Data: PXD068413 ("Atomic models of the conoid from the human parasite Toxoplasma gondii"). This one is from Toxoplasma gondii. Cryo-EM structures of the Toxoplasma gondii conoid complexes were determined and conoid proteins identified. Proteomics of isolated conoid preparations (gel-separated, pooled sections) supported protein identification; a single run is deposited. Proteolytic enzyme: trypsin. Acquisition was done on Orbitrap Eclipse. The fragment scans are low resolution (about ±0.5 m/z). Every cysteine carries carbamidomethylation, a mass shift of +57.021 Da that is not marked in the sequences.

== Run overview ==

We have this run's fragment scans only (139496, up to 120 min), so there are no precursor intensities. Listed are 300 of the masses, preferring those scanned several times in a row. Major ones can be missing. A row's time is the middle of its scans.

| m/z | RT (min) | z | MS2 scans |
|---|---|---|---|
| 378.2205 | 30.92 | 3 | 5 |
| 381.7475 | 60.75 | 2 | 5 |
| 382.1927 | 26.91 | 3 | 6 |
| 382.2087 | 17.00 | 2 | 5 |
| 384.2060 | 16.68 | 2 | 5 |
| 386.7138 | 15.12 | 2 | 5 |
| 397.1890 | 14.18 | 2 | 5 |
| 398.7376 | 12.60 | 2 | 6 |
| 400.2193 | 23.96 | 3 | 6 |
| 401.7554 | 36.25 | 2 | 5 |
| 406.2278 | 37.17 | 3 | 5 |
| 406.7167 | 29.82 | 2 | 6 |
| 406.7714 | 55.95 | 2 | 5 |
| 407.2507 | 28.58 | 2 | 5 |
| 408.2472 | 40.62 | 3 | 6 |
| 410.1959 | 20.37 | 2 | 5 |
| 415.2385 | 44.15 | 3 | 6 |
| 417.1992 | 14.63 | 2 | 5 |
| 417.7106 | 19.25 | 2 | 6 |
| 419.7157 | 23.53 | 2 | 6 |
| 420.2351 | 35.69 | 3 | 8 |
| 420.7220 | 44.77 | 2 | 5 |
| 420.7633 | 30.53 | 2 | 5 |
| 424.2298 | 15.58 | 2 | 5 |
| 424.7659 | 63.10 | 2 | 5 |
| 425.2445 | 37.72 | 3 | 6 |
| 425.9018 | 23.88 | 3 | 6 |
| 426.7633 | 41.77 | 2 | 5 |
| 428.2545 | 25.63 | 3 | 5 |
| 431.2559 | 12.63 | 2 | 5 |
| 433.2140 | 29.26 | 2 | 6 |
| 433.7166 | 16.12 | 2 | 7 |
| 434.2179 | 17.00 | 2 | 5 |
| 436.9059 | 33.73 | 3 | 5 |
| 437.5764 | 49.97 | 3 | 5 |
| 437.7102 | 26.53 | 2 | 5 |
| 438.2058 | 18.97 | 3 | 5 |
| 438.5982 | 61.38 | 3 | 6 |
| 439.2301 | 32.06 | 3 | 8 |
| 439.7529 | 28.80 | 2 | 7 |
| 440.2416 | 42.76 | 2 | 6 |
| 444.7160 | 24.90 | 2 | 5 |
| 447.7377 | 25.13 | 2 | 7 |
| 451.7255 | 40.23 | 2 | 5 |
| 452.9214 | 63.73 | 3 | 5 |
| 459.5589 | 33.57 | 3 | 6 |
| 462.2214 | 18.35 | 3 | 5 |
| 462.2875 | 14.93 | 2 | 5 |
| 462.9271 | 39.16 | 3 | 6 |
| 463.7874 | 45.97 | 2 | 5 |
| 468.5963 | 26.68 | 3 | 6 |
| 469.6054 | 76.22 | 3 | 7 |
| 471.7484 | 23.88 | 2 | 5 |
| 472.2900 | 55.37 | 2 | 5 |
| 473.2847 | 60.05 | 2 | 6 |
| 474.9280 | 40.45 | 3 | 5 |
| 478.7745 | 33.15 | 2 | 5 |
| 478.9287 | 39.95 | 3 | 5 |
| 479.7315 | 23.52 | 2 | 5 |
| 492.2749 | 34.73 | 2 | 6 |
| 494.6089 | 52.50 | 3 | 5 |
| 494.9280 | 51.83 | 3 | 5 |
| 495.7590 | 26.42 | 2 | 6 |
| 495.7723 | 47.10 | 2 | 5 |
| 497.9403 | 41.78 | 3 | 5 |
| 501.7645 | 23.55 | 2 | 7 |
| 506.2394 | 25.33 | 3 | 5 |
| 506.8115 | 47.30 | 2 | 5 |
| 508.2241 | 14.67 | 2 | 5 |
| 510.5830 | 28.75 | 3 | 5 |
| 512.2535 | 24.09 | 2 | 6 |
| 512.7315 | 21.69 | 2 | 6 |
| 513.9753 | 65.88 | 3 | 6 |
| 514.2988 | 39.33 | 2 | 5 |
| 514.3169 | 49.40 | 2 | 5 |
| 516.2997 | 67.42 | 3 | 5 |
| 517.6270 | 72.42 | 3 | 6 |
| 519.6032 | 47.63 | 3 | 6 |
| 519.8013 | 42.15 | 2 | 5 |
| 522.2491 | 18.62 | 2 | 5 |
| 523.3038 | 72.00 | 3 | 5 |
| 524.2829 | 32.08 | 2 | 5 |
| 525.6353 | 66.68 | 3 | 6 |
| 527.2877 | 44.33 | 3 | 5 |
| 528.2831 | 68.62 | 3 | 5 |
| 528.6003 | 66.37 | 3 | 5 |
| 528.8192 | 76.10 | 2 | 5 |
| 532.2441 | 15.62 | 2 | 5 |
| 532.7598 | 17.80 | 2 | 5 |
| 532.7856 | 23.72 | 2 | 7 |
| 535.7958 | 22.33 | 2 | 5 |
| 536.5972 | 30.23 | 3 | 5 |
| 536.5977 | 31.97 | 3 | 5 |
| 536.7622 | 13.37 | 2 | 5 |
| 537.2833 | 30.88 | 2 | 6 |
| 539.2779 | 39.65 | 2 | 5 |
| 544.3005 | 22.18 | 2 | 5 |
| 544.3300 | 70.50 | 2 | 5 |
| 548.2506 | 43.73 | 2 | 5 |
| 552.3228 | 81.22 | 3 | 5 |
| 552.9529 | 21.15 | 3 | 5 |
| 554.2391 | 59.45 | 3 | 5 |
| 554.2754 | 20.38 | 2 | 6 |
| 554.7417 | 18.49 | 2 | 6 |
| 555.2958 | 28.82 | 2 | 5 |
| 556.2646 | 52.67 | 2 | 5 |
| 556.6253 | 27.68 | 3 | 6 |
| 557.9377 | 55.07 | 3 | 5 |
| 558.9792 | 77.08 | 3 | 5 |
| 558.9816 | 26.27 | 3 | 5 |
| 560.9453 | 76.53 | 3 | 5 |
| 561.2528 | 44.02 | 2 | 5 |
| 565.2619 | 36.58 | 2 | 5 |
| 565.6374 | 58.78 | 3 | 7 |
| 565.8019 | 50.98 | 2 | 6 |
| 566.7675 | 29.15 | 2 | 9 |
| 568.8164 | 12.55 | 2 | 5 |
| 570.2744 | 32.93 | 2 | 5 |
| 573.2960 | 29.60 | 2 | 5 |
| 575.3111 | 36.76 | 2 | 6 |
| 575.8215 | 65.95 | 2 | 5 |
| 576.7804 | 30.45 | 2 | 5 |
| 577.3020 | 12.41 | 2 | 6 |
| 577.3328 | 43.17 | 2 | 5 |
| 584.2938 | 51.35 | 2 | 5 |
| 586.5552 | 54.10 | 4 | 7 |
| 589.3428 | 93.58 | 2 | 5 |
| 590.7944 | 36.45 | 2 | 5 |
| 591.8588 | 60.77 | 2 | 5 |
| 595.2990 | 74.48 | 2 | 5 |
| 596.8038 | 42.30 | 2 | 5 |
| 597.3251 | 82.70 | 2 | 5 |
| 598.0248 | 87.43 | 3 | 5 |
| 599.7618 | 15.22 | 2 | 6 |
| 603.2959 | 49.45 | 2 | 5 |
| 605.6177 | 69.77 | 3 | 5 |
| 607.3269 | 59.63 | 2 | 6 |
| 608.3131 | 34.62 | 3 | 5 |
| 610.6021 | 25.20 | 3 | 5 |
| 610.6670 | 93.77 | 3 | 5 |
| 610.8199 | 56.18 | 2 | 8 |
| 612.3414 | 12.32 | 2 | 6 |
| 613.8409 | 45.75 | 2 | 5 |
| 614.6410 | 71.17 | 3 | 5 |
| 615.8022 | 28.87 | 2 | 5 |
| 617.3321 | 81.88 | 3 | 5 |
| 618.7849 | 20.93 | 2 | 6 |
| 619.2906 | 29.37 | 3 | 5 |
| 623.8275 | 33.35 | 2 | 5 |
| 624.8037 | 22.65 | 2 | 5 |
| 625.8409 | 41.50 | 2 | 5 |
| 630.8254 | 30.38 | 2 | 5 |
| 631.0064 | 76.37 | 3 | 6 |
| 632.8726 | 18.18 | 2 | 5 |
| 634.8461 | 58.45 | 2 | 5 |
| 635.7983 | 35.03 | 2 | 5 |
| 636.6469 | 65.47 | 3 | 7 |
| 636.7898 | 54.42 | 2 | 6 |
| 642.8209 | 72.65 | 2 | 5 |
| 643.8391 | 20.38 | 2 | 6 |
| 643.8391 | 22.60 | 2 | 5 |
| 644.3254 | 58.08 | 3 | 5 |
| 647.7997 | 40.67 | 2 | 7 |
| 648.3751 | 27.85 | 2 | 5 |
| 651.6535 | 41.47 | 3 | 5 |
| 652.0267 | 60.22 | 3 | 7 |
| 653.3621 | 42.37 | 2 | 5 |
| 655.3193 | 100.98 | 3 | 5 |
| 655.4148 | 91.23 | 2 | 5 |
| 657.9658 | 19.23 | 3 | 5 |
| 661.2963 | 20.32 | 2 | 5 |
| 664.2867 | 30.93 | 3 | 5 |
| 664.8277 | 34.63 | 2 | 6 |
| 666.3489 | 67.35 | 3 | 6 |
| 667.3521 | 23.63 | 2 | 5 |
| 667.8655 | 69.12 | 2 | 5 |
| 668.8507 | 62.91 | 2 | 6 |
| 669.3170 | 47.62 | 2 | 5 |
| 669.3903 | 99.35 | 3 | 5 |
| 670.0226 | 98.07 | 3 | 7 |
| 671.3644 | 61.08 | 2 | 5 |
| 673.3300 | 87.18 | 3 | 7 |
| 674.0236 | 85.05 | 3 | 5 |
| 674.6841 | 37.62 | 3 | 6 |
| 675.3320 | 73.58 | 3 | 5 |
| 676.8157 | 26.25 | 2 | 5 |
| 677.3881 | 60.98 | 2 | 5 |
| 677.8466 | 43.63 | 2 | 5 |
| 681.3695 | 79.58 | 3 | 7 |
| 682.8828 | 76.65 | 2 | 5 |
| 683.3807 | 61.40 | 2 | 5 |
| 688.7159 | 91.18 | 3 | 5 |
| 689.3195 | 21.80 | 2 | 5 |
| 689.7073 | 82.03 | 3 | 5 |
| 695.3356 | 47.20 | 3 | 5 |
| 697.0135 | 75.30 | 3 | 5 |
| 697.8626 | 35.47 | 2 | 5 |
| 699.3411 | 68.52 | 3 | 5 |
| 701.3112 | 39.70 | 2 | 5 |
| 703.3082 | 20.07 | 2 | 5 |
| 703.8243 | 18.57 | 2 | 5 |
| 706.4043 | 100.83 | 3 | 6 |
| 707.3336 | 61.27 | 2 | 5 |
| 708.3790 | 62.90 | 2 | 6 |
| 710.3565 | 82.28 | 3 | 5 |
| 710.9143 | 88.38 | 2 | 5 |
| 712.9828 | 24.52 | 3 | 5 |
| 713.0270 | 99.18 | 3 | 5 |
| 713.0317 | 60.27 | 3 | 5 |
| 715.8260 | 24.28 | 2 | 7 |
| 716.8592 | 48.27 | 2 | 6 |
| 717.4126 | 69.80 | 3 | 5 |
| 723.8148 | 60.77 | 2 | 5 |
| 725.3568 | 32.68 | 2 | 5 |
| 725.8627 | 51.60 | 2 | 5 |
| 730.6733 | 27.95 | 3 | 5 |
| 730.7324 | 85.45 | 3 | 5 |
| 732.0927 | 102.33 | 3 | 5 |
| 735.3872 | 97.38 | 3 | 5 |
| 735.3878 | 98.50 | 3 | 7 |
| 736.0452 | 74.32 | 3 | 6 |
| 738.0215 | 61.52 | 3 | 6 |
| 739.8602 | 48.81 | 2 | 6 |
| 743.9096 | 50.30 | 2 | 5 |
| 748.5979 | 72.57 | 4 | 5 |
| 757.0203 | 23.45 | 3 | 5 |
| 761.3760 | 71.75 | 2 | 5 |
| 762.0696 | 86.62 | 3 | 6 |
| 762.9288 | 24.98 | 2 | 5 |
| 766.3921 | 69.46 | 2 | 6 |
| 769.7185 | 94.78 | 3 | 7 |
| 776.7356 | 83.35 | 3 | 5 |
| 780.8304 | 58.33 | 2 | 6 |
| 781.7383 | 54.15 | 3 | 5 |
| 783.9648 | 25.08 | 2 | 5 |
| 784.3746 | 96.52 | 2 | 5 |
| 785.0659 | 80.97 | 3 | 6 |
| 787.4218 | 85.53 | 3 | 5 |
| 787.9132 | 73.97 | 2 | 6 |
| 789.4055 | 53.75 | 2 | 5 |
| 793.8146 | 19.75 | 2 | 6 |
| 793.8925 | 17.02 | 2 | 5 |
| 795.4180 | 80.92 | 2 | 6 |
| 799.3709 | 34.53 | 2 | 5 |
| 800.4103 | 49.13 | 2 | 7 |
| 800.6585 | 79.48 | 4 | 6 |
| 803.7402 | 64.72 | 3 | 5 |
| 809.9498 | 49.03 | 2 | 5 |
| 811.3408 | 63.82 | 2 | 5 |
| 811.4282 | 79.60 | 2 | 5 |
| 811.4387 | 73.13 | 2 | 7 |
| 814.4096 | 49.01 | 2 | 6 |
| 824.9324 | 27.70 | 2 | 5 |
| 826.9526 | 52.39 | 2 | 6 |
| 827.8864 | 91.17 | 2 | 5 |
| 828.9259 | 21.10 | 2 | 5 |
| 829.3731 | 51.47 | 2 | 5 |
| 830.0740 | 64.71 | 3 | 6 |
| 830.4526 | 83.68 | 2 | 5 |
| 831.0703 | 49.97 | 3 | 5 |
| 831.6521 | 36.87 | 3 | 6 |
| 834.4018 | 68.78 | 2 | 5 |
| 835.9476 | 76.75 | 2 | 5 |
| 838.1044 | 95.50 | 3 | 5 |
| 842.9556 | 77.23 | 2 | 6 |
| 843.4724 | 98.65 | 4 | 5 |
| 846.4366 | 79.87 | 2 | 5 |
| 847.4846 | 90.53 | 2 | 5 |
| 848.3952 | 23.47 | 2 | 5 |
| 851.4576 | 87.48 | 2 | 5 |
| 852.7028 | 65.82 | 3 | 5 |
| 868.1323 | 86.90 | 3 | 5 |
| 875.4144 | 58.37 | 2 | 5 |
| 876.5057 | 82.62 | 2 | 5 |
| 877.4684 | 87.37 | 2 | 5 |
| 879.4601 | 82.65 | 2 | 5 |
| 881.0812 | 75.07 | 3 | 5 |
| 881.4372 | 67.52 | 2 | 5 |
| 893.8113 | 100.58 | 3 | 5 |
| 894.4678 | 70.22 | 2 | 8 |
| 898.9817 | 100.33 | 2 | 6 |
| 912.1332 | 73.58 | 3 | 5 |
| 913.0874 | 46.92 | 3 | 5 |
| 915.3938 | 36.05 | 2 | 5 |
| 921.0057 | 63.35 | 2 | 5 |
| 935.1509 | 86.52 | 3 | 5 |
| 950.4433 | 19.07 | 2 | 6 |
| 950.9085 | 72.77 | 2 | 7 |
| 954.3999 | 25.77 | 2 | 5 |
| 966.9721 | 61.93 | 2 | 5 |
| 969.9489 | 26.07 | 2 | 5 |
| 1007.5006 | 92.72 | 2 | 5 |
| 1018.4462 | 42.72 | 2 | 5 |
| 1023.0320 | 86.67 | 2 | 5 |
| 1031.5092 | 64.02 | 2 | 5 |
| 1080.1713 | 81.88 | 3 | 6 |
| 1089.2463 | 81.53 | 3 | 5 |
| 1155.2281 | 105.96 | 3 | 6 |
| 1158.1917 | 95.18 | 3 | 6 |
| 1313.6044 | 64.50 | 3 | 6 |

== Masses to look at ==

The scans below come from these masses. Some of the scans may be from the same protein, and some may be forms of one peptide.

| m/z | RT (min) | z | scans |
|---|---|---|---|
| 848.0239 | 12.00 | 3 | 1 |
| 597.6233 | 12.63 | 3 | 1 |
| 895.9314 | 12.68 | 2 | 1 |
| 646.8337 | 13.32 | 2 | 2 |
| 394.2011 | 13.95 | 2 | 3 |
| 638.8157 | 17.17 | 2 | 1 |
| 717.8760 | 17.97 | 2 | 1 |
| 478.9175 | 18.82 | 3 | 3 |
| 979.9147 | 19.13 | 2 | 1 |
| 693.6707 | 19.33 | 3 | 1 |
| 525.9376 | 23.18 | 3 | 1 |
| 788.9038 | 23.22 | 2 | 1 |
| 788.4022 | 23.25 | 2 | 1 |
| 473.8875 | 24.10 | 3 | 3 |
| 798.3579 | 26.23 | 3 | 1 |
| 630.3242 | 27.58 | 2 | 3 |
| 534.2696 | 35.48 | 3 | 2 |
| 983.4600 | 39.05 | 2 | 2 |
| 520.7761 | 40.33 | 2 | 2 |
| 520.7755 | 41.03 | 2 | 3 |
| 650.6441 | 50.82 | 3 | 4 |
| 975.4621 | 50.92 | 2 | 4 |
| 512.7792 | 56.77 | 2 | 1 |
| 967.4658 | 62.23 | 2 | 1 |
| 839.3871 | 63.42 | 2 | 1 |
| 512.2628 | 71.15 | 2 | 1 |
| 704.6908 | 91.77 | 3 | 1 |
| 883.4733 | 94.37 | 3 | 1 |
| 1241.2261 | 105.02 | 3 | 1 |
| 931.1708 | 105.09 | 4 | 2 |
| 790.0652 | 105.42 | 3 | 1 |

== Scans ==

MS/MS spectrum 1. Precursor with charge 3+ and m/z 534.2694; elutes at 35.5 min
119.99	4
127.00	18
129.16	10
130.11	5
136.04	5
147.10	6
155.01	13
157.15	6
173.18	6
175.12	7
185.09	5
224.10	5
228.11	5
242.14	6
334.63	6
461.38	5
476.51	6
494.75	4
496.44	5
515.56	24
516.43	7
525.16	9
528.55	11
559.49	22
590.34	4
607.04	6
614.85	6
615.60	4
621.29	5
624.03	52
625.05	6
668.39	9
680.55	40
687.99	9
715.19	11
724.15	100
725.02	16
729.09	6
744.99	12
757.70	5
Fragment matches: 724.15 -> y(12)++; 624.03 -> y(10)++; 680.55 -> y(11)++; 515.56 -> y(13)+++; 559.49 -> y(9)++; 127.00 -> a(2); 155.01 -> b(2); 715.19 -> y(12)-H2O++ or y(12)-NH3++; 528.55 -> parent-H2O+++; 175.12 -> y(1); 157.15 -> y(1)-H2O; 242.14 -> b(3); 224.10 -> b(3)-H2O; 461.38 -> y(4); 590.34 -> y(5); 494.75 -> y(8)++
Proposed peptide: GPSLEERIEEQGTR
Est. probability: 99%

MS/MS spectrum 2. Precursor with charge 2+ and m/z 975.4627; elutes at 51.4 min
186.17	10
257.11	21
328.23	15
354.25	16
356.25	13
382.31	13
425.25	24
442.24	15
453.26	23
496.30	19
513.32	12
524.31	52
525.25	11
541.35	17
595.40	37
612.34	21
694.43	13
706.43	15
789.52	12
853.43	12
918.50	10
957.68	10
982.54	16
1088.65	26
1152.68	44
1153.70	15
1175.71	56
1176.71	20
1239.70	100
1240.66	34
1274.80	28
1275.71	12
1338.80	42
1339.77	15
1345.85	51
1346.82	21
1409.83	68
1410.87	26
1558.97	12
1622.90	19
Fragment matches: 1239.70 -> y(11); 1409.83 -> y(13); 524.31 -> b(7)-NH3; 1152.68 -> y(10); 1338.80 -> y(12); 595.40 -> b(8)-NH3; 1240.66 -> y(11) M+1; 1410.87 -> y(13) M+1; 425.25 -> b(6)-NH3; 612.34 -> b(8); 257.11 -> b(3); 1622.90 -> y(16); 541.35 -> b(7); 982.54 -> y(8); 328.23 -> b(4); 1339.77 -> y(12) M+1; 706.43 -> y(6); 442.24 -> b(6); 1153.70 -> y(10) M+1; 694.43 -> b(9)-NH3; 853.43 -> y(7); 513.32 -> a(7); 525.25 -> b(7)-NH3 M+1
Proposed peptide: AANAGGVAVSGLEM(+15.99)SQNAMR
Est. probability: 95%
Other possibilities: AANAGGVAVSGLEMSQNAM(+15.99)R (prob. 5%)

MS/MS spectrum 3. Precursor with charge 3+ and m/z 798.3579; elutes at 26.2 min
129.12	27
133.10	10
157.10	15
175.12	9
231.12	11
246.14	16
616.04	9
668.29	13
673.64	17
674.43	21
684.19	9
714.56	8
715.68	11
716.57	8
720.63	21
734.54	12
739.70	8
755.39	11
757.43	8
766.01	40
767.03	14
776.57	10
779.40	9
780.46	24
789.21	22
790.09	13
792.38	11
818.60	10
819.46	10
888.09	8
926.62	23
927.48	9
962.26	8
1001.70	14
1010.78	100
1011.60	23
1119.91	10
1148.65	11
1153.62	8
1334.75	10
Fragment matches: 1010.78 -> y(20)++; 129.12 -> a(2) or y(1)-H2O; 926.62 -> y(18)++; 246.14 -> y(2); 157.10 -> b(2); 1001.70 -> y(20)-H2O++; 668.29 -> y(13)++ or y(20)-H2O+++; 792.38 -> parent-H2O+++; 1148.65 -> y(11); 1334.75 -> y(13); 818.60 -> y(16)++; 779.40 -> y(23)+++; 962.26 -> y(19)++
Proposed peptide: GVGCPASEETAGEATETGDRGDVK
Est. probability: 90%

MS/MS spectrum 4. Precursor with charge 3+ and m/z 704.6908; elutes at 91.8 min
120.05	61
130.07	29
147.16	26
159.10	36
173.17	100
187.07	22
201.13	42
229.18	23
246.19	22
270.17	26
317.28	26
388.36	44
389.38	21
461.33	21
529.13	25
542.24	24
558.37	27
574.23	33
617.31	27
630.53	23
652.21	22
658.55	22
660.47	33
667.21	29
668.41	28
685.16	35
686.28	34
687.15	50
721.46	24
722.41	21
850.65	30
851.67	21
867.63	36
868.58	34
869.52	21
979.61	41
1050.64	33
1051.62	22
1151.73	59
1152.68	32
Fragment matches: no ion series assigned
Proposed peptide: unassigned

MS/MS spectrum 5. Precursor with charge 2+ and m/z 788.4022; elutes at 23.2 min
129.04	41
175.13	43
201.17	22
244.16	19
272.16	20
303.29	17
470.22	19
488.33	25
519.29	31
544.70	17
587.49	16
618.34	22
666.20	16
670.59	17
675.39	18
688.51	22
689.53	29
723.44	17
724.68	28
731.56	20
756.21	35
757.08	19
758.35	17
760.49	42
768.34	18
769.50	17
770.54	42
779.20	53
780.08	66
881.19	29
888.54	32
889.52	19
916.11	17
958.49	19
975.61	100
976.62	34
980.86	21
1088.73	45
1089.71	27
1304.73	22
Fragment matches: 975.61 -> y(9); 779.20 -> parent-H2O++; 1088.73 -> y(10); 175.13 -> y(1); 760.49 -> y(7); 976.62 -> y(9) M+1; 888.54 -> y(8); 519.29 -> y(4); 689.53 -> y(6); 1089.71 -> y(10) M+1; 488.33 -> b(5); 618.34 -> y(5); 1304.73 -> y(12); 688.51 -> b(7) or y(13)++; 201.17 -> b(2); 272.16 -> b(3); 470.22 -> b(5)-H2O; 889.52 -> y(8) M+1; 244.16 -> a(3); 958.49 -> b(10); 303.29 -> y(2)
Proposed peptide: EAASELSQAAVSEKR
Est. probability: 99%

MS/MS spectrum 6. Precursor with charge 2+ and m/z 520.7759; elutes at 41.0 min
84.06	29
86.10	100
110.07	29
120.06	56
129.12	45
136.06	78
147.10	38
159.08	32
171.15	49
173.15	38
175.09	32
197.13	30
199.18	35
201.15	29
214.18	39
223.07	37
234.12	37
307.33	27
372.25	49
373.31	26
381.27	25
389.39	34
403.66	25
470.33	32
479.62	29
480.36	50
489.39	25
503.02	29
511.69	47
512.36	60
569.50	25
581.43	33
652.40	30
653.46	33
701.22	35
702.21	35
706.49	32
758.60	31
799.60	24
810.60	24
Fragment matches: 86.10 -> imm. L/I; 120.06 -> imm. F; 372.25 -> b(3)-NH3; 511.69 -> parent-H2O++; 129.12 -> y(1)-H2O; 214.18 -> a(2); 147.10 -> y(1); 234.12 -> y(2); 389.39 -> b(3); 581.43 -> y(5); 652.40 -> y(6); 381.27 -> y(3); 799.60 -> y(7)
Proposed peptide: QIM(+15.99)ASIFSK
Est. probability: 99%

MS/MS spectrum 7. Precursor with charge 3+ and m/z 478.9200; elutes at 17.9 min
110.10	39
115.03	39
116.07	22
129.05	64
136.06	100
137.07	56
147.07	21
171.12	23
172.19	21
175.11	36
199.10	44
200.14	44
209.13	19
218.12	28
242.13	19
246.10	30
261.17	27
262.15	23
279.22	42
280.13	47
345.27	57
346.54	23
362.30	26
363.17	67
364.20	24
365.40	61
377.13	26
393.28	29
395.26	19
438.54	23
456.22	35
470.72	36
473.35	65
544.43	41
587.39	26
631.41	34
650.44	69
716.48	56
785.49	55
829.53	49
Fragment matches: 650.44 -> b(7); 473.35 -> y(4); 345.27 -> y(3); 785.49 -> y(8); 544.43 -> y(5); 110.10 -> imm. H; 175.11 -> y(1); 631.41 -> y(6); 246.10 -> y(2); 393.28 -> y(8)++
Proposed peptide: AALAHADPGSAQVAR
Est. probability: 99%

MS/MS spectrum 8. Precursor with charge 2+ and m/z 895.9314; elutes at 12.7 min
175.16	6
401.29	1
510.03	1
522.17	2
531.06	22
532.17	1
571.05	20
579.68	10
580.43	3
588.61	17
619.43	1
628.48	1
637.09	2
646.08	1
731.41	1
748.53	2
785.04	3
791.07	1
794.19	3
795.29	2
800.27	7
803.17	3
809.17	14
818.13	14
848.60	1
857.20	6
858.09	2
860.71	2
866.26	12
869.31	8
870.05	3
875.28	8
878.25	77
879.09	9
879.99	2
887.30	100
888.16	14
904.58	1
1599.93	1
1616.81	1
Fragment matches: 531.06 -> y(8)++; 571.05 -> b(11)++; 588.61 -> y(9)++; 809.17 -> b(15)++; 579.68 -> y(9)-H2O++; 869.31 -> b(9)-H2O; 175.16 -> y(1); 794.19 -> y(14)-H2O++; 803.17 -> y(14)++; 637.09 -> y(10)-H2O++; 748.53 -> y(6); 1616.81 -> b(15); 401.29 -> y(3); 904.58 -> y(7)
Proposed peptide: GEGGAEDDRRPLHPER
Est. probability: 99%

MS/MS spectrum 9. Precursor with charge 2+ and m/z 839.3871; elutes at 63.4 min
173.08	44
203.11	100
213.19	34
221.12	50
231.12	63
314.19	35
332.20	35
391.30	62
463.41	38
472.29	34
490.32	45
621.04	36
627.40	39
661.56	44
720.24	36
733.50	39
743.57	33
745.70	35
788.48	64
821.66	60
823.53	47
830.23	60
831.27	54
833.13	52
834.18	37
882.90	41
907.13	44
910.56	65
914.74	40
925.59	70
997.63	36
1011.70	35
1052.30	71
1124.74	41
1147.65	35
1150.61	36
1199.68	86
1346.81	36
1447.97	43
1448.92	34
Fragment matches: 203.11 -> a(2); 1199.68 -> y(11); 910.56 -> y(8); 231.12 -> b(2); 391.30 -> y(3); 830.23 -> parent-H2O++; 823.53 -> y(7); 490.32 -> y(4); 1346.81 -> y(12); 997.63 -> y(9); 332.20 -> b(3); 314.19 -> b(3)-H2O; 213.19 -> b(2)-H2O
Proposed peptide: VMTFSDSSGYIVN(+0.98)EK
Est. probability: 90%

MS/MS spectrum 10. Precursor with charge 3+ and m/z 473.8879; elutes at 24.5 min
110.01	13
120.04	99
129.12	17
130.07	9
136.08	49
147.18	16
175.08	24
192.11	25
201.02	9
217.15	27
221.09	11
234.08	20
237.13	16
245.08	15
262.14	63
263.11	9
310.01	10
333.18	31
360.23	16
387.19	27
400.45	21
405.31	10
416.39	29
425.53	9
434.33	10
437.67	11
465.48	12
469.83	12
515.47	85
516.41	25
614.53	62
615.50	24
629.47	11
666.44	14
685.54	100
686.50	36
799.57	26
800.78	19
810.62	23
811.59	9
Fragment matches: 217.15 -> y(2)-NH3 or y(4)++; 387.19 -> b(4) or b(8)++; 234.08 -> y(2); 129.12 -> y(1)-H2O; 147.18 -> y(1); 201.02 -> b(2)
Proposed peptide: EAEGEAGEVNAQSK via the M+1 peak
Est. probability: 65%

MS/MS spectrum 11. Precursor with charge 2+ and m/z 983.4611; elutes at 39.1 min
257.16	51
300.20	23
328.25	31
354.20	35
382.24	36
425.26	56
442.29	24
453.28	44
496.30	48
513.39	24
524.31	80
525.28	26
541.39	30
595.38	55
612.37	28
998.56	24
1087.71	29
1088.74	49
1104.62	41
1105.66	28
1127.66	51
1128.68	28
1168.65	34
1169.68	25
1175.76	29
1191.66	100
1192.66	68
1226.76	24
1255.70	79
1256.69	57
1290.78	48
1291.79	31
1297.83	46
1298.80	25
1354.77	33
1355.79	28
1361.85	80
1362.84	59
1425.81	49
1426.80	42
Relative to scan 2, this peptide measures about 16.00 Da heavier. The peaks in common include that scan's b(3), b(4), b(6), b(7) and b(8). Moved by the same mass: scan 2's y(8) to 998.56, y(10) to 1168.65, y(11) to 1255.70, y(12) to 1354.77, y(13) to 1425.81.
Fragment matches: 524.31 -> b(7)-NH3; 1255.70 -> y(11); 1256.69 -> y(11) M+1; 425.26 -> b(6)-NH3; 595.38 -> b(8)-NH3; 257.16 -> b(3); 1425.81 -> y(13); 1426.80 -> y(13) M+1; 1168.65 -> y(10); 1354.77 -> y(12); 328.25 -> b(4); 541.39 -> b(7); 612.37 -> b(8); 1355.79 -> y(12) M+1; 525.28 -> b(7)-NH3 M+1; 1169.68 -> y(10) M+1; 442.29 -> b(6); 513.39 -> a(7); 998.56 -> y(8); 1226.76 -> b(14)-H2O; 300.20 -> a(4)
Proposed peptide: AANAGGVAVSGLEM(+15.99)SQNAM(+15.99)R
Est. probability: 90%

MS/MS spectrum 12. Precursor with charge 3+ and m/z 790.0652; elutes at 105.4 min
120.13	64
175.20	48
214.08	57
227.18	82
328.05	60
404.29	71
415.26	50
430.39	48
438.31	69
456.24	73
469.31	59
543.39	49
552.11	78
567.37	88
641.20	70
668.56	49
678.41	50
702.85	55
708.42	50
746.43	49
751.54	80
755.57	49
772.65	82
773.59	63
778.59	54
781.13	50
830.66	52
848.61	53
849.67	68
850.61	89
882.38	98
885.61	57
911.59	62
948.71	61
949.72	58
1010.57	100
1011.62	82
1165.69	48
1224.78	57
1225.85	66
Fragment matches: 850.61 -> y(8); 567.37 -> y(5); 772.65 -> b(7); 751.54 -> y(7); 404.29 -> y(4); 469.31 -> b(14)+++; 702.85 -> b(14)++; 1165.69 -> y(12)
Proposed peptide: EGIKGMRCAISGSGNVALYAGEK
Est. probability: 65%

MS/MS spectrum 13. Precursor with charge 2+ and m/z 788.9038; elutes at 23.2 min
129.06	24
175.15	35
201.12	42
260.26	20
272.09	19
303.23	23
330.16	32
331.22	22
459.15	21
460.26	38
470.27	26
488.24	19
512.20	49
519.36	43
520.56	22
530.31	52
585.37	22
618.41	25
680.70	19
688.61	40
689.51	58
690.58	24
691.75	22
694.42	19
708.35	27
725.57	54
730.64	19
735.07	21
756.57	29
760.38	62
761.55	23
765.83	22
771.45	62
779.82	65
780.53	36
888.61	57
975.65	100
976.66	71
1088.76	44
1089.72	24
Fragment matches: 975.65 -> y(9); 976.66 -> y(9) M+1; 779.82 -> parent-H2O++; 760.38 -> y(7); 689.51 -> y(6); 888.61 -> y(8); 1088.76 -> y(10); 519.36 -> y(4); 201.12 -> b(2); 688.61 -> y(13)++; 460.26 -> a(5); 175.15 -> y(1); 470.27 -> b(5)-H2O; 618.41 -> y(5); 690.58 -> y(6) M+1; 1089.72 -> y(10) M+1; 303.23 -> y(2); 761.55 -> y(7) M+1; 488.24 -> b(5); 272.09 -> b(3)
Proposed peptide: EAASELSQAAVSEKR via the M+1 peak
Est. probability: 99%

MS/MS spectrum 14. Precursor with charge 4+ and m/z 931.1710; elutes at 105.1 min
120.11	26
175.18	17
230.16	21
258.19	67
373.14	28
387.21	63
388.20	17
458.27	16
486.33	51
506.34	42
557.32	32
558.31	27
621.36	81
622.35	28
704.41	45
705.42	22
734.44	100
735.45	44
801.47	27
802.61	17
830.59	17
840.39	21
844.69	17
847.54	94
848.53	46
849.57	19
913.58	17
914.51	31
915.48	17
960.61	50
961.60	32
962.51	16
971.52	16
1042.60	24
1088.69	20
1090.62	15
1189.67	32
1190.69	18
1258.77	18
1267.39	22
Fragment matches: 734.44 -> y(6); 847.54 -> y(7); 621.36 -> y(5); 258.19 -> b(2); 387.21 -> b(3); 486.33 -> b(4); 960.61 -> y(8); 848.53 -> y(7) M+1; 735.45 -> y(6) M+1; 506.34 -> y(4); 1189.67 -> b(10); 961.60 -> y(8) M+1; 622.35 -> y(5) M+1; 120.11 -> imm. F; 1042.60 -> b(9); 1267.39 -> y(22)++; 840.39 -> b(7)-H2O; 230.16 -> a(2); 1088.69 -> y(9); 1190.69 -> b(10) M+1; 175.18 -> y(1); 388.20 -> b(3) M+1; 458.27 -> a(4); 971.52 -> b(8)
Proposed peptide: AWEVPCDIAFPCATQNEISEEDAQLLIDNGCR
Est. probability: 90%

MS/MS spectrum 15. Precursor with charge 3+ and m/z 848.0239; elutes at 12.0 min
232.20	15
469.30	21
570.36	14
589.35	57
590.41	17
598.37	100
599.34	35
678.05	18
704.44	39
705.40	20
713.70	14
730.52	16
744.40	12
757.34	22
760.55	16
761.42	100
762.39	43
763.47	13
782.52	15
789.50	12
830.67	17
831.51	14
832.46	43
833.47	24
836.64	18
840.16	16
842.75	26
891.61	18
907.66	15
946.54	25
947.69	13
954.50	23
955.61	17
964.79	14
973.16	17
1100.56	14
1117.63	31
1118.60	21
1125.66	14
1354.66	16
Fragment matches: 598.37 -> b(5); 761.42 -> y(8); 589.35 -> y(6); 762.39 -> y(8) M+1; 832.46 -> y(9); 704.44 -> y(7); 599.34 -> b(5) M+1; 1117.63 -> y(12); 946.54 -> y(10); 833.47 -> y(9) M+1; 954.50 -> b(9); 469.30 -> b(4); 1118.60 -> y(12) M+1; 705.40 -> y(7) M+1; 891.61 -> b(19)++; 678.05 -> b(14)++; 590.41 -> y(6) M+1; 955.61 -> b(9) M+1; 973.16 -> y(22)++; 1354.66 -> b(14); 782.52 -> b(7); 232.20 -> y(2); 1100.56 -> y(12)-NH3; 570.36 -> a(5); 1125.66 -> b(12); 713.70 -> b(15)++; 947.69 -> y(10) M+1; 744.40 -> y(8)-NH3
Proposed peptide: RSPQEPSGDGGGNDAGNNAGN(+0.98)GGNEGR
Est. probability: 90%
Other possibilities: RSPQEPSGDGGGNDAGNNAGNGGN(+0.98)EGR (prob. 5%)

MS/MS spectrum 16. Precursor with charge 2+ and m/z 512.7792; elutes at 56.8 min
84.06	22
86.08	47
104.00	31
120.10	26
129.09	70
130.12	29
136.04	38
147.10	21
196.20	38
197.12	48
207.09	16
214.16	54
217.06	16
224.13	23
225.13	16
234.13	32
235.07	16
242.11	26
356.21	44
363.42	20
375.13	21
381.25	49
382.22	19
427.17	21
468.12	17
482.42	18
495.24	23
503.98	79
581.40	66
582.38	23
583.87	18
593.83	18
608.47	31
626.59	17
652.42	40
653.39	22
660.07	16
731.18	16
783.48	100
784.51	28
Against scan 6, this peptide measures about 15.99 Da lighter. Shared peaks include that scan's y(1), y(2), y(3), y(5) and y(6). Moved by the same mass: scan 6's y(7) to 783.48.
Fragment matches: 783.48 -> y(7); 503.98 -> parent-H2O++; 129.09 -> y(1)-H2O; 581.40 -> y(5); 214.16 -> a(2); 381.25 -> y(3); 86.08 -> imm. L/I; 356.21 -> b(3)-NH3; 652.42 -> y(6); 234.13 -> y(2); 104.00 -> imm. M; 784.51 -> y(7) M+1; 120.10 -> imm. F; 242.11 -> b(2); 582.38 -> y(5) M+1; 224.13 -> b(2)-H2O; 653.39 -> y(6) M+1; 427.17 -> b(4)-NH3; 147.10 -> y(1); 217.06 -> y(2)-NH3
Proposed peptide: QIMASIFSK
Est. probability: 99%

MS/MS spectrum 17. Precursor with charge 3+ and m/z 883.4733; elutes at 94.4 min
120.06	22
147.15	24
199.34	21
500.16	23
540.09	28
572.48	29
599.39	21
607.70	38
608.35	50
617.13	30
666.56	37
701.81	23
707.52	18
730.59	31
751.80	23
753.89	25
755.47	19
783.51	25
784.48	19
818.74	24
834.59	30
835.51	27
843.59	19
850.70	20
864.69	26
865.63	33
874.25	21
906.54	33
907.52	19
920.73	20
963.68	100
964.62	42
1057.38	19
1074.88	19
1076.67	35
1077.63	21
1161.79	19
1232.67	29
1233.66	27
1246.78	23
Fragment matches: 963.68 -> y(10); 608.35 -> y(6); 964.62 -> y(10) M+1; 607.70 -> b(15)-H2O++; 666.56 -> b(16)++; 1076.67 -> y(11); 906.54 -> y(9); 730.59 -> b(18)++; 617.13 -> b(15)++; 834.59 -> b(20)-H2O++; 1232.67 -> b(15); 835.51 -> y(8); 1233.66 -> b(15) M+1; 783.51 -> b(10); 147.15 -> y(1); 701.81 -> b(17)++; 1246.78 -> y(13); 120.06 -> imm. F; 1077.63 -> y(11) M+1; 843.59 -> b(20)++; 707.52 -> y(7)
Proposed peptide: GAGPSGLEGGPPPSAVAGLLGAQVGTGFVK
Est. probability: 90%

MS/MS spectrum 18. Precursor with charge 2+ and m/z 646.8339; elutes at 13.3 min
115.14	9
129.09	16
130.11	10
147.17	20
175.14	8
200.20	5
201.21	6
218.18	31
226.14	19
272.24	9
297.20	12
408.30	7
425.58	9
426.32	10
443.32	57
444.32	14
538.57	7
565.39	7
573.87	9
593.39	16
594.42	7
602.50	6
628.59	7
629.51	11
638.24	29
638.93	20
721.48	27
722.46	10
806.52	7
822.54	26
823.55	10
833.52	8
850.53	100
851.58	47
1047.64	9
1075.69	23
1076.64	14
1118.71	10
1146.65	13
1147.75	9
Fragment matches: 850.53 -> b(7); 443.32 -> y(4); 851.58 -> b(7) M+1; 218.18 -> y(2); 638.24 -> parent-H2O++; 721.48 -> b(6); 1075.69 -> b(9); 147.17 -> y(1); 129.09 -> a(1) or y(1)-H2O; 593.39 -> b(5); 444.32 -> y(4) M+1; 1076.64 -> b(9) M+1; 1146.65 -> b(10); 297.20 -> b(5)++; 1118.71 -> y(10)-H2O or a(10); 722.46 -> b(6) M+1; 426.32 -> y(4)-NH3; 1147.75 -> b(10) M+1; 573.87 -> b(10)++; 1047.64 -> a(9); 833.52 -> b(7)-NH3; 565.39 -> a(5); 594.42 -> b(5) M+1; 538.57 -> b(9)++; 201.21 -> y(2)-NH3; 200.20 -> y(2)-H2O
Proposed peptide: RYSSVQEPQAK
Est. probability: 99%

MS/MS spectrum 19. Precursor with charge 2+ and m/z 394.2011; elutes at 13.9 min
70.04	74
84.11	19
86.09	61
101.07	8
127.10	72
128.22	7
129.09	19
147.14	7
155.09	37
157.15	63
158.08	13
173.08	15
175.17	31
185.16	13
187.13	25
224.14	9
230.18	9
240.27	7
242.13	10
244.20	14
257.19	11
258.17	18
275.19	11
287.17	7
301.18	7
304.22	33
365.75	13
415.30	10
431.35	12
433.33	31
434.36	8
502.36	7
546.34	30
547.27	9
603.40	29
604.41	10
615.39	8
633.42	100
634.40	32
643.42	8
Relative to scan 1, the neutral mass is about 813.40 Da lighter. Shared peaks include that scan's b(2), b(3) and y(1).
Fragment matches: 633.42 -> y(5); 70.04 -> imm. P; 127.10 -> a(2); 157.15 -> y(1)-H2O; 86.09 -> imm. L/I; 155.09 -> b(2); 304.22 -> y(2); 634.40 -> y(5) M+1; 433.33 -> y(3); 175.17 -> y(1); 546.34 -> y(4); 365.75 -> y(6)++; 242.13 -> b(3); 415.30 -> y(3)-H2O; 224.14 -> b(3)-H2O; 547.27 -> y(4) M+1; 615.39 -> y(5)-H2O; 434.36 -> y(3) M+1; 287.17 -> y(2)-NH3
Proposed peptide: GPSLEER
Est. probability: 99%

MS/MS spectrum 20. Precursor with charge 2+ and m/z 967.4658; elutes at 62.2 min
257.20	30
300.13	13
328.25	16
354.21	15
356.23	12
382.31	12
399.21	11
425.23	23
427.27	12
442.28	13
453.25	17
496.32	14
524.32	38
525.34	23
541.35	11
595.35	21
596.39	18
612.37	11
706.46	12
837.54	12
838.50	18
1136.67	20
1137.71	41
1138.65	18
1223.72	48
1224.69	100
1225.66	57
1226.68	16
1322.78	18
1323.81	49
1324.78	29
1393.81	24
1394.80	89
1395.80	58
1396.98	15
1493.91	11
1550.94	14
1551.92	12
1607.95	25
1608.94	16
Relative to scan 2, the neutral mass is about 15.99 Da lighter. Recurring here: that scan's b(3), b(4), b(6), b(7) and y(6). Shifted by that mass: scan 2's y(7) to 837.54, y(10) to 1136.67, y(11) to 1223.72, y(12) to 1322.78, y(13) to 1393.81.
Fragment matches: 1223.72 -> y(11); 524.32 -> b(7)-NH3; 257.20 -> b(3); 1393.81 -> y(13); 425.23 -> b(6)-NH3; 595.35 -> b(8)-NH3; 1136.67 -> y(10); 1322.78 -> y(12); 838.50 -> b(11)-NH3; 328.25 -> b(4); 442.28 -> b(6); 706.46 -> y(6); 837.54 -> y(7); 541.35 -> b(7); 612.37 -> b(8) or y(11)++
Proposed peptide: AANAGGVAVSGLEMSQNAMR
Est. probability: 90%

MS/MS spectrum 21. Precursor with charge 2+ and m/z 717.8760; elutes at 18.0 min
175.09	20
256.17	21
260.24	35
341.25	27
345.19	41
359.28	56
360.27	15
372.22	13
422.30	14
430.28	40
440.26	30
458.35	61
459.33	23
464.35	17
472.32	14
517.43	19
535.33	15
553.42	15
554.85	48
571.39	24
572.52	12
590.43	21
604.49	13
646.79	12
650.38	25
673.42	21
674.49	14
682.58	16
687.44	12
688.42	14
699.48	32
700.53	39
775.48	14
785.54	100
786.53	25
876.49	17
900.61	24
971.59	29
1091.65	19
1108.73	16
Same neutral mass as scan 7, in a different charge state and at about the same time. The peaks in common include scan 7's b(7), y(1), y(3) and y(8).
Fragment matches: 785.54 -> y(8); 554.85 -> y(11)++; 345.19 -> y(3); 971.59 -> y(10); 650.38 -> b(7); 900.61 -> y(9); 256.17 -> b(3); 590.43 -> y(12)++; 175.09 -> y(1); 1091.65 -> y(11)-NH3; 517.43 -> b(6)-H2O; 464.35 -> b(5); 1108.73 -> y(11); 682.58 -> y(14)++; 535.33 -> b(6); 688.42 -> y(7)
Proposed peptide: AALAHADPGSAQVAR
Est. probability: 99%

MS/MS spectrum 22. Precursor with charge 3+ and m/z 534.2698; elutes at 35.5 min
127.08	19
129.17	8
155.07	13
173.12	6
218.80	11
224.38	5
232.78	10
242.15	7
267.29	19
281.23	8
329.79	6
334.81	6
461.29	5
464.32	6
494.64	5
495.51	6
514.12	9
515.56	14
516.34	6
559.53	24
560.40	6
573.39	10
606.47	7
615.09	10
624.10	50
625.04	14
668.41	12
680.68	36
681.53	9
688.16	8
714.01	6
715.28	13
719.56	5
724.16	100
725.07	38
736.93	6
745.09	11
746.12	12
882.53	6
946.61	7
The same precursor as scan 1 and at about the same time. Recurring here: scan 1's b(3), y(4), y(8)++, y(9)++, y(10)++, y(11)++, y(12)++ and y(13)+++.
Fragment matches: 724.16 -> y(12)++; 624.10 -> y(10)++; 680.68 -> y(11)++; 559.53 -> y(9)++; 127.08 -> a(2); 515.56 -> y(13)+++; 715.28 -> y(12)-H2O++ or y(12)-NH3++; 155.07 -> b(2); 573.39 -> y(5)-NH3; 615.09 -> y(10)-H2O++; 242.15 -> b(3); 714.01 -> b(13)++; 882.53 -> b(8); 461.29 -> y(4); 494.64 -> y(8)++
Proposed peptide: GPSLEERIEEQGTR
Est. probability: 99%

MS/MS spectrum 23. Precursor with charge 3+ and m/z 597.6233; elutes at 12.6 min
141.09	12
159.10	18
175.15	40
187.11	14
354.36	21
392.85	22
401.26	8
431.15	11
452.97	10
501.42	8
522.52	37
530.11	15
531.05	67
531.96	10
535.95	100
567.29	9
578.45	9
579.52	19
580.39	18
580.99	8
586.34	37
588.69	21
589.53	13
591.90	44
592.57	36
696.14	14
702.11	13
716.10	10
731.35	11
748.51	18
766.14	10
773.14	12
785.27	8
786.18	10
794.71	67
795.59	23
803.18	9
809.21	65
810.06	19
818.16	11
Same neutral mass as scan 8, at another charge and at about the same time. Recurring here: scan 8's b(15)++, y(1), y(3), y(6), y(8)++, y(9)++ and y(14)++.
Fragment matches: 535.95 -> y(14)+++; 531.05 -> y(8)++; 809.21 -> b(15)++; 591.90 -> parent-H2O+++; 175.15 -> y(1); 522.52 -> b(10)++; 392.85 -> y(9)+++; 354.36 -> y(8)+++ or b(5)-H2O; 588.69 -> y(9)++; 579.52 -> y(9)-H2O++; 159.10 -> a(2); 748.51 -> y(6); 187.11 -> b(2); 696.14 -> b(13)++; 731.35 -> b(8); 431.15 -> y(10)+++; 452.97 -> y(7)++; 803.18 -> y(14)++; 501.42 -> b(6); 401.26 -> y(3)
Proposed peptide: GEGGAEDDRRPLHPER
Est. probability: 99%

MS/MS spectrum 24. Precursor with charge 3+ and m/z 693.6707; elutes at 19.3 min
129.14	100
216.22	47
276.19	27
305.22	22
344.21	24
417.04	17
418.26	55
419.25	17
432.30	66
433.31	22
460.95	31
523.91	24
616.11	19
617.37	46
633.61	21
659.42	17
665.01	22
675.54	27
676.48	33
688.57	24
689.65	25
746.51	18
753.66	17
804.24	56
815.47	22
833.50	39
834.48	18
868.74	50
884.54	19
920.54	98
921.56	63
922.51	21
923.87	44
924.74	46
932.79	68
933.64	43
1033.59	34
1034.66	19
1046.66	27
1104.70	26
Fragment matches: no ion series assigned
Proposed peptide: not identified

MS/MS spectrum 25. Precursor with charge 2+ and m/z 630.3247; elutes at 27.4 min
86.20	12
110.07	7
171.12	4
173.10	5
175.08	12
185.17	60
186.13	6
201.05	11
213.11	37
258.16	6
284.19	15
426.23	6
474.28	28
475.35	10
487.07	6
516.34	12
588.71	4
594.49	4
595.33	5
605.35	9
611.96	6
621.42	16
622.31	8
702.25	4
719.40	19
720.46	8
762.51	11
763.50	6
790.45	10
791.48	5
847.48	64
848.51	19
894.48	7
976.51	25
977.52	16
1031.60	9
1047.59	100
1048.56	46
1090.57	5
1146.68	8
Fragment matches: 1047.59 -> y(10); 847.48 -> y(8); 185.17 -> a(2); 1048.56 -> y(10) M+1; 213.11 -> b(2); 474.28 -> y(4); 976.51 -> y(9); 848.51 -> y(8) M+1; 719.40 -> y(6); 621.42 -> parent-H2O++; 977.52 -> y(9) M+1; 284.19 -> b(3); 175.08 -> y(1); 790.45 -> y(7); 475.35 -> y(4) M+1; 605.35 -> y(5); 720.46 -> y(6) M+1; 1146.68 -> y(11); 258.16 -> y(2)-H2O; 791.48 -> y(7) M+1
Proposed peptide: IVAEGANMPTTR
Est. probability: 99%

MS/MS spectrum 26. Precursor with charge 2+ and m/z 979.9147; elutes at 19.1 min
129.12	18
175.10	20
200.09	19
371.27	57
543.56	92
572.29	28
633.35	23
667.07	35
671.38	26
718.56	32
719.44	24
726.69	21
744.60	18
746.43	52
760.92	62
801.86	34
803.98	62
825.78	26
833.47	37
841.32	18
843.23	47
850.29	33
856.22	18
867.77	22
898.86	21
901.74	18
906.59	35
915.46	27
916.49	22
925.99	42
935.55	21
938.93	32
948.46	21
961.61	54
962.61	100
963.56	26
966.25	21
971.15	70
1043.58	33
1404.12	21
Fragment matches: 971.15 -> parent-H2O++; 906.59 -> y(8); 801.86 -> y(14)++; 1043.58 -> y(9); 175.10 -> y(1); 200.09 -> a(2)
Proposed peptide: QVEESEDVHGDEVSEDR
Est. probability: 90%

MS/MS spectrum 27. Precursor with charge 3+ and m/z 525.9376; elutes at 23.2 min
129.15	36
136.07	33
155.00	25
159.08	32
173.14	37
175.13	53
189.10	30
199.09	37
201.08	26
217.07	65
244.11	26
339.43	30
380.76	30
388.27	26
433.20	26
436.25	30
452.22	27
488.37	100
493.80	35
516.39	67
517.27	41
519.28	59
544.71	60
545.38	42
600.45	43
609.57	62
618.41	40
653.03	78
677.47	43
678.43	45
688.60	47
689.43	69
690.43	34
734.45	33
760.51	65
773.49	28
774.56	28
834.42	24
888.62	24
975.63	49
The same neutral mass as scan 5, at another charge and at about the same time. The peaks in common include that scan's b(2), y(1), y(4), y(5), y(6), y(7), y(8) and y(9).
Fragment matches: 488.37 -> y(9)++ or b(5); 653.03 -> y(12)++; 689.43 -> y(6); 760.51 -> y(7); 609.57 -> y(11)++; 544.71 -> y(10)++; 519.28 -> y(4); 175.13 -> y(1); 975.63 -> y(9); 688.60 -> y(13)++; 618.41 -> y(5); 173.14 -> a(2); 690.43 -> y(6) M+1; 380.76 -> y(7)++; 201.08 -> b(2); 244.11 -> a(3); 888.62 -> y(8)
Proposed peptide: EAASELSQAAVSEKR
Est. probability: 99%

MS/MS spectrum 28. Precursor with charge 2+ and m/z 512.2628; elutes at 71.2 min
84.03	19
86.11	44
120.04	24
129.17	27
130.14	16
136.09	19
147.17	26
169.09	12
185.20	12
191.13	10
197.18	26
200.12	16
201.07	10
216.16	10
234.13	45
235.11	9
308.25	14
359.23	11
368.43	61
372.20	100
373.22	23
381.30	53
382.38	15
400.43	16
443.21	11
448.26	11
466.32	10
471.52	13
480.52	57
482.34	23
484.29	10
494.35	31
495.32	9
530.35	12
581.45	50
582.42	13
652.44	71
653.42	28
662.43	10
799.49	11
Relative to scan 6, this peptide measures about 17.03 Da lighter. The peaks in common include scan 6's y(1), y(2), y(3), y(5), y(6) and y(7). Moved by the same mass: that scan's b(3) to 372.20.
Fragment matches: 372.20 -> b(3); 652.44 -> y(6); 381.30 -> y(3); 581.45 -> y(5); 234.13 -> y(2); 86.11 -> imm. L/I; 494.35 -> y(4); 653.42 -> y(6) M+1; 129.17 -> y(1)-H2O; 197.18 -> a(2); 147.17 -> y(1); 120.04 -> imm. F; 373.22 -> b(3) M+1; 84.03 -> a(1); 400.43 -> y(7)++; 382.38 -> y(3) M+1; 582.42 -> y(5) M+1; 530.35 -> b(5); 799.49 -> y(7); 443.21 -> b(4); 216.16 -> y(2)-H2O; 495.32 -> y(4) M+1
Proposed peptide: (-17.03)-QIM(+15.99)ASIFSK
Est. probability: 99%

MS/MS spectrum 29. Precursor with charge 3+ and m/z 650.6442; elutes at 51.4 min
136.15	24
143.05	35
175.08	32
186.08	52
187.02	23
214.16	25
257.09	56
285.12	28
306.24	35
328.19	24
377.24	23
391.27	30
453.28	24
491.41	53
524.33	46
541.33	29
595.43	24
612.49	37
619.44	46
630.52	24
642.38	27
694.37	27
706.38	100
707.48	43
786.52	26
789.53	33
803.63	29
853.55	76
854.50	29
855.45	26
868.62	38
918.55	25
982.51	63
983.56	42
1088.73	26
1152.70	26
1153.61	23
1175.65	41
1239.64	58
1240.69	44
Same neutral mass as scan 2, in a different charge state and at about the same time. The peaks in common include scan 2's b(4), b(7), b(8), y(6), y(7), y(8), y(10) and y(11).
Fragment matches: 706.38 -> y(6); 853.55 -> y(7); 982.51 -> y(8); 1239.64 -> y(11); 257.09 -> b(3); 491.41 -> y(4); 619.44 -> y(5); 524.33 -> b(7)-NH3; 1240.69 -> y(11) M+1; 707.48 -> y(6) M+1; 983.56 -> y(8) M+1; 612.49 -> b(8); 143.05 -> b(2); 306.24 -> y(2); 175.08 -> y(1); 541.33 -> b(7); 854.50 -> y(7) M+1; 694.37 -> b(9)-NH3; 1152.70 -> y(10); 595.43 -> b(8)-NH3; 328.19 -> b(4); 377.24 -> y(3); 1153.61 -> y(10) M+1
Proposed peptide: AANAGGVAVSGLEM(+15.99)SQNAMR
Est. probability: 99%

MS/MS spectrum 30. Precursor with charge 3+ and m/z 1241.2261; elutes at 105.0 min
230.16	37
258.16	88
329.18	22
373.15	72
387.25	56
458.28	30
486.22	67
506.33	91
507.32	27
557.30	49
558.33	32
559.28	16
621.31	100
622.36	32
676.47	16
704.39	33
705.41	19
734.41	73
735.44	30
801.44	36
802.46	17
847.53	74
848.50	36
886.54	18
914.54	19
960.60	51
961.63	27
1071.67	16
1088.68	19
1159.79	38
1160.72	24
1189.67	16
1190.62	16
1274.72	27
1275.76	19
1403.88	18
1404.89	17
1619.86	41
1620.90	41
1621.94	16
The same neutral mass as scan 14, at another charge and at about the same time. The peaks in common include that scan's b(3), b(10), y(4), y(5), y(6), y(7), y(8) and y(9).
Fragment matches: 621.31 -> y(5); 506.33 -> y(4); 258.16 -> b(2); 847.53 -> y(7); 734.41 -> y(6); 486.22 -> b(4) or b(8)++; 387.25 -> b(3); 960.60 -> y(8); 1619.86 -> y(14); 1620.90 -> y(14) M+1; 1159.79 -> y(10); 230.16 -> a(2); 848.50 -> y(7) M+1; 622.36 -> y(5) M+1; 735.44 -> y(6) M+1; 458.28 -> a(4); 1274.72 -> y(11); 961.63 -> y(8) M+1; 507.32 -> y(4) M+1; 1160.72 -> y(10) M+1; 1275.76 -> y(11) M+1; 1088.68 -> y(9); 1403.88 -> y(12); 1404.89 -> y(12) M+1; 1189.67 -> b(10); 1071.67 -> y(9)-NH3
Proposed peptide: AWEVPCDIAFPCATQNEISEEDAQLLIDNGCR
Est. probability: 90%

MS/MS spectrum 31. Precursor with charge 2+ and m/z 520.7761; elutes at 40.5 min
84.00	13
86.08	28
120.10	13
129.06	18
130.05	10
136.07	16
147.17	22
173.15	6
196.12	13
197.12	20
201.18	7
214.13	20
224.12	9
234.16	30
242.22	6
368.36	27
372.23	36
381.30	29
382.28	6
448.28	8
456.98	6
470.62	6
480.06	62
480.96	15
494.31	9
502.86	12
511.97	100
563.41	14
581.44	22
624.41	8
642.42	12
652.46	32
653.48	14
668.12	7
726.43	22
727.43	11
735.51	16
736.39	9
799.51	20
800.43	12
Same precursor as scan 6. The peaks in common include that scan's y(1), y(2), y(3), y(5), y(6) and y(7).
Fragment matches: 511.97 -> parent-H2O++; 372.23 -> b(3)-NH3; 652.46 -> y(6); 234.16 -> y(2); 381.30 -> y(3); 86.08 -> imm. L/I; 581.44 -> y(5); 147.17 -> y(1); 799.51 -> y(7); 214.13 -> a(2); 563.41 -> y(5)-H2O; 653.48 -> y(6) M+1; 120.10 -> imm. F; 642.42 -> b(6)-H2O; 800.43 -> y(7) M+1; 494.31 -> y(4); 224.12 -> b(2)-H2O; 456.98 -> y(8)++; 242.22 -> b(2); 382.28 -> y(3) M+1
Proposed peptide: QIM(+15.99)ASIFSK
Est. probability: 99%

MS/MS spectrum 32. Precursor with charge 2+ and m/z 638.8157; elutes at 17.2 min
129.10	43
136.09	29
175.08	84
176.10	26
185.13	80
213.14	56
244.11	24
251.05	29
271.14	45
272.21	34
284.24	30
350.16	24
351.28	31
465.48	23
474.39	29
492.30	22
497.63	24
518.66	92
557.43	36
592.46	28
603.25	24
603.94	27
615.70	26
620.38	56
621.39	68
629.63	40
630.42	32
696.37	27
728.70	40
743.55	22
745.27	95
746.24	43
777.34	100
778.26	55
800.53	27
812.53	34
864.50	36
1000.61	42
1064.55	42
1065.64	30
Compared with scan 25, this peptide measures about 16.98 Da heavier. Recurring here: that scan's b(2), b(3), y(1) and y(4). Moved by the same mass: scan 25's y(8) to 864.50, y(10) to 1064.55.
Fragment matches: 175.08 -> y(1); 185.13 -> a(2); 621.39 -> y(5); 213.14 -> b(2); 1064.55 -> y(10); 629.63 -> parent-H2O++; 864.50 -> y(8); 284.24 -> b(3); 1065.64 -> y(10) M+1; 474.39 -> y(4); 497.63 -> y(9)++
Proposed peptide: IVAEGAN(+0.98)M(+15.99)PTTR
Est. probability: 98%

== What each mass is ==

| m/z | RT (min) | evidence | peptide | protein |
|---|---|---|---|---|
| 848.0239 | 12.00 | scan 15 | RSPQEPSGDGGGNDAGNNAGN(+0.98)GGNEGR (site uncertain) | GRA6 |
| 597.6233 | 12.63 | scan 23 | GEGGAEDDRRPLHPER | GRA6 |
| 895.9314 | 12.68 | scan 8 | GEGGAEDDRRPLHPER | GRA6 |
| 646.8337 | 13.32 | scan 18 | RYSSVQEPQAK | GRA6 |
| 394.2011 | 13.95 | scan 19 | GPSLEER | GRA6 |
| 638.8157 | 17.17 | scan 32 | IVAEGAN(+0.98)M(+15.99)PTTR | glutamate dehydrogenase (NADP(+)) (A0A125YZM4) |
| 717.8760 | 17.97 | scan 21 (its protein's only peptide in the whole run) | AALAHADPGSAQVAR | SNARE associated Golgi protein (S8EVJ7) (rests on one peptide) |
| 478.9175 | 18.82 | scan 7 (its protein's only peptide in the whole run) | AALAHADPGSAQVAR | SNARE associated Golgi protein (S8EVJ7) (rests on one peptide) |
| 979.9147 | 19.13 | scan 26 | QVEESEDVHGDEVSEDR | Nucleolar protein 56 (A0A125YGZ7) |
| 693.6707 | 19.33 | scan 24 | no label | - |
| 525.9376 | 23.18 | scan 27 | EAASELSQAAVSEKR | Nucleolar protein 56 (A0A125YGZ7) |
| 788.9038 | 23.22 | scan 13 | EAASELSQAAVSEKR via the M+1 peak | Nucleolar protein 56 (A0A125YGZ7) |
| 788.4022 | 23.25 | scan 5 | EAASELSQAAVSEKR | Nucleolar protein 56 (A0A125YGZ7) |
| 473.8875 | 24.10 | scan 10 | EAEGEAGEVNAQSK via the M+1 peak (uncertain) | - |
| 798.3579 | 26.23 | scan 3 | GVGCPASEETAGEATETGDRGDVK | TPPC8 first Ig-like domain-containing protein (S8GDL9) |
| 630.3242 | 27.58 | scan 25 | IVAEGANMPTTR | glutamate dehydrogenase (NADP(+)) (A0A125YZM4) |
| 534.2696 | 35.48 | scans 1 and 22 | GPSLEERIEEQGTR | GRA6 |
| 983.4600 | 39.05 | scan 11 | AANAGGVAVSGLEM(+15.99)SQNAM(+15.99)R | glutamate dehydrogenase (NADP(+)) (A0A125YZM4) |
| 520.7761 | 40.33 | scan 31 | QIM(+15.99)ASIFSK | glutamate dehydrogenase (NADP(+)) (A0A125YZM4) |
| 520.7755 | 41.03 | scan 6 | QIM(+15.99)ASIFSK | glutamate dehydrogenase (NADP(+)) (A0A125YZM4) |
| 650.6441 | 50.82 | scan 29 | AANAGGVAVSGLEM(+15.99)SQNAMR | glutamate dehydrogenase (NADP(+)) (A0A125YZM4) |
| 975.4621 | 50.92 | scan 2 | AANAGGVAVSGLEM(+15.99)SQNAMR (site uncertain) | glutamate dehydrogenase (NADP(+)) (A0A125YZM4) |
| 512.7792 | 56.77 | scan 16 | QIMASIFSK | glutamate dehydrogenase (NADP(+)) (A0A125YZM4) |
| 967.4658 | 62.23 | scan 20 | AANAGGVAVSGLEMSQNAMR | glutamate dehydrogenase (NADP(+)) (A0A125YZM4) |
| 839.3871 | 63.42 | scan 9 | VMTFSDSSGYIVN(+0.98)EK | glutamate dehydrogenase (NADP(+)) (A0A125YZM4) |
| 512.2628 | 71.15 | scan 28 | (-17.03)-QIM(+15.99)ASIFSK | glutamate dehydrogenase (NADP(+)) (A0A125YZM4) |
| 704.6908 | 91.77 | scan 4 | no label | - |
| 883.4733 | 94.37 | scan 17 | GAGPSGLEGGPPPSAVAGLLGAQVGTGFVK | TPPC8 first Ig-like domain-containing protein (S8GDL9) |
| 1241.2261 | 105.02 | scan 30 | AWEVPCDIAFPCATQNEISEEDAQLLIDNGCR | glutamate dehydrogenase (NADP(+)) (A0A125YZM4) |
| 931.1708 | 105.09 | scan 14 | AWEVPCDIAFPCATQNEISEEDAQLLIDNGCR | glutamate dehydrogenase (NADP(+)) (A0A125YZM4) |
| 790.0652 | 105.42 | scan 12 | EGIKGMRCAISGSGNVALYAGEK (uncertain) | glutamate dehydrogenase (NADP(+)) (A0A125YZM4), if the peptide is right |

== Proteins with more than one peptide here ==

- Scans 1, 8, 15, 18, 19, 22 and 23: 5 peptides of Dense granule protein 6 (GRA6, Q27003). These scans cover residues 116-129, 131-141, 177-203 and 209-224 of its 230 residues.
- Scans 2, 6, 9, 11, 14, 16, 20, 25, 28, 29, 30, 31 and 32: 5 peptides of glutamate dehydrogenase (NADP(+)) (TGME49_293180, A0A125YZM4). These scans cover residues 385-399, 439-482, 500-519 and 533-541 of its 578 residues. Scan 12 may belong here too.
- Scans 3 and 17: 2 peptides of TPPC8 first Ig-like domain-containing protein (TGME49_214610, S8GDL9). These scans cover residues 2218-2241 and 2943-2972 of its 3383 residues.
- Scans 5, 13, 26 and 27: 2 peptides of Nucleolar protein 56 (TGME49_247470, A0A125YGZ7). These scans cover residues 452-466 and 503-519 of its 536 residues.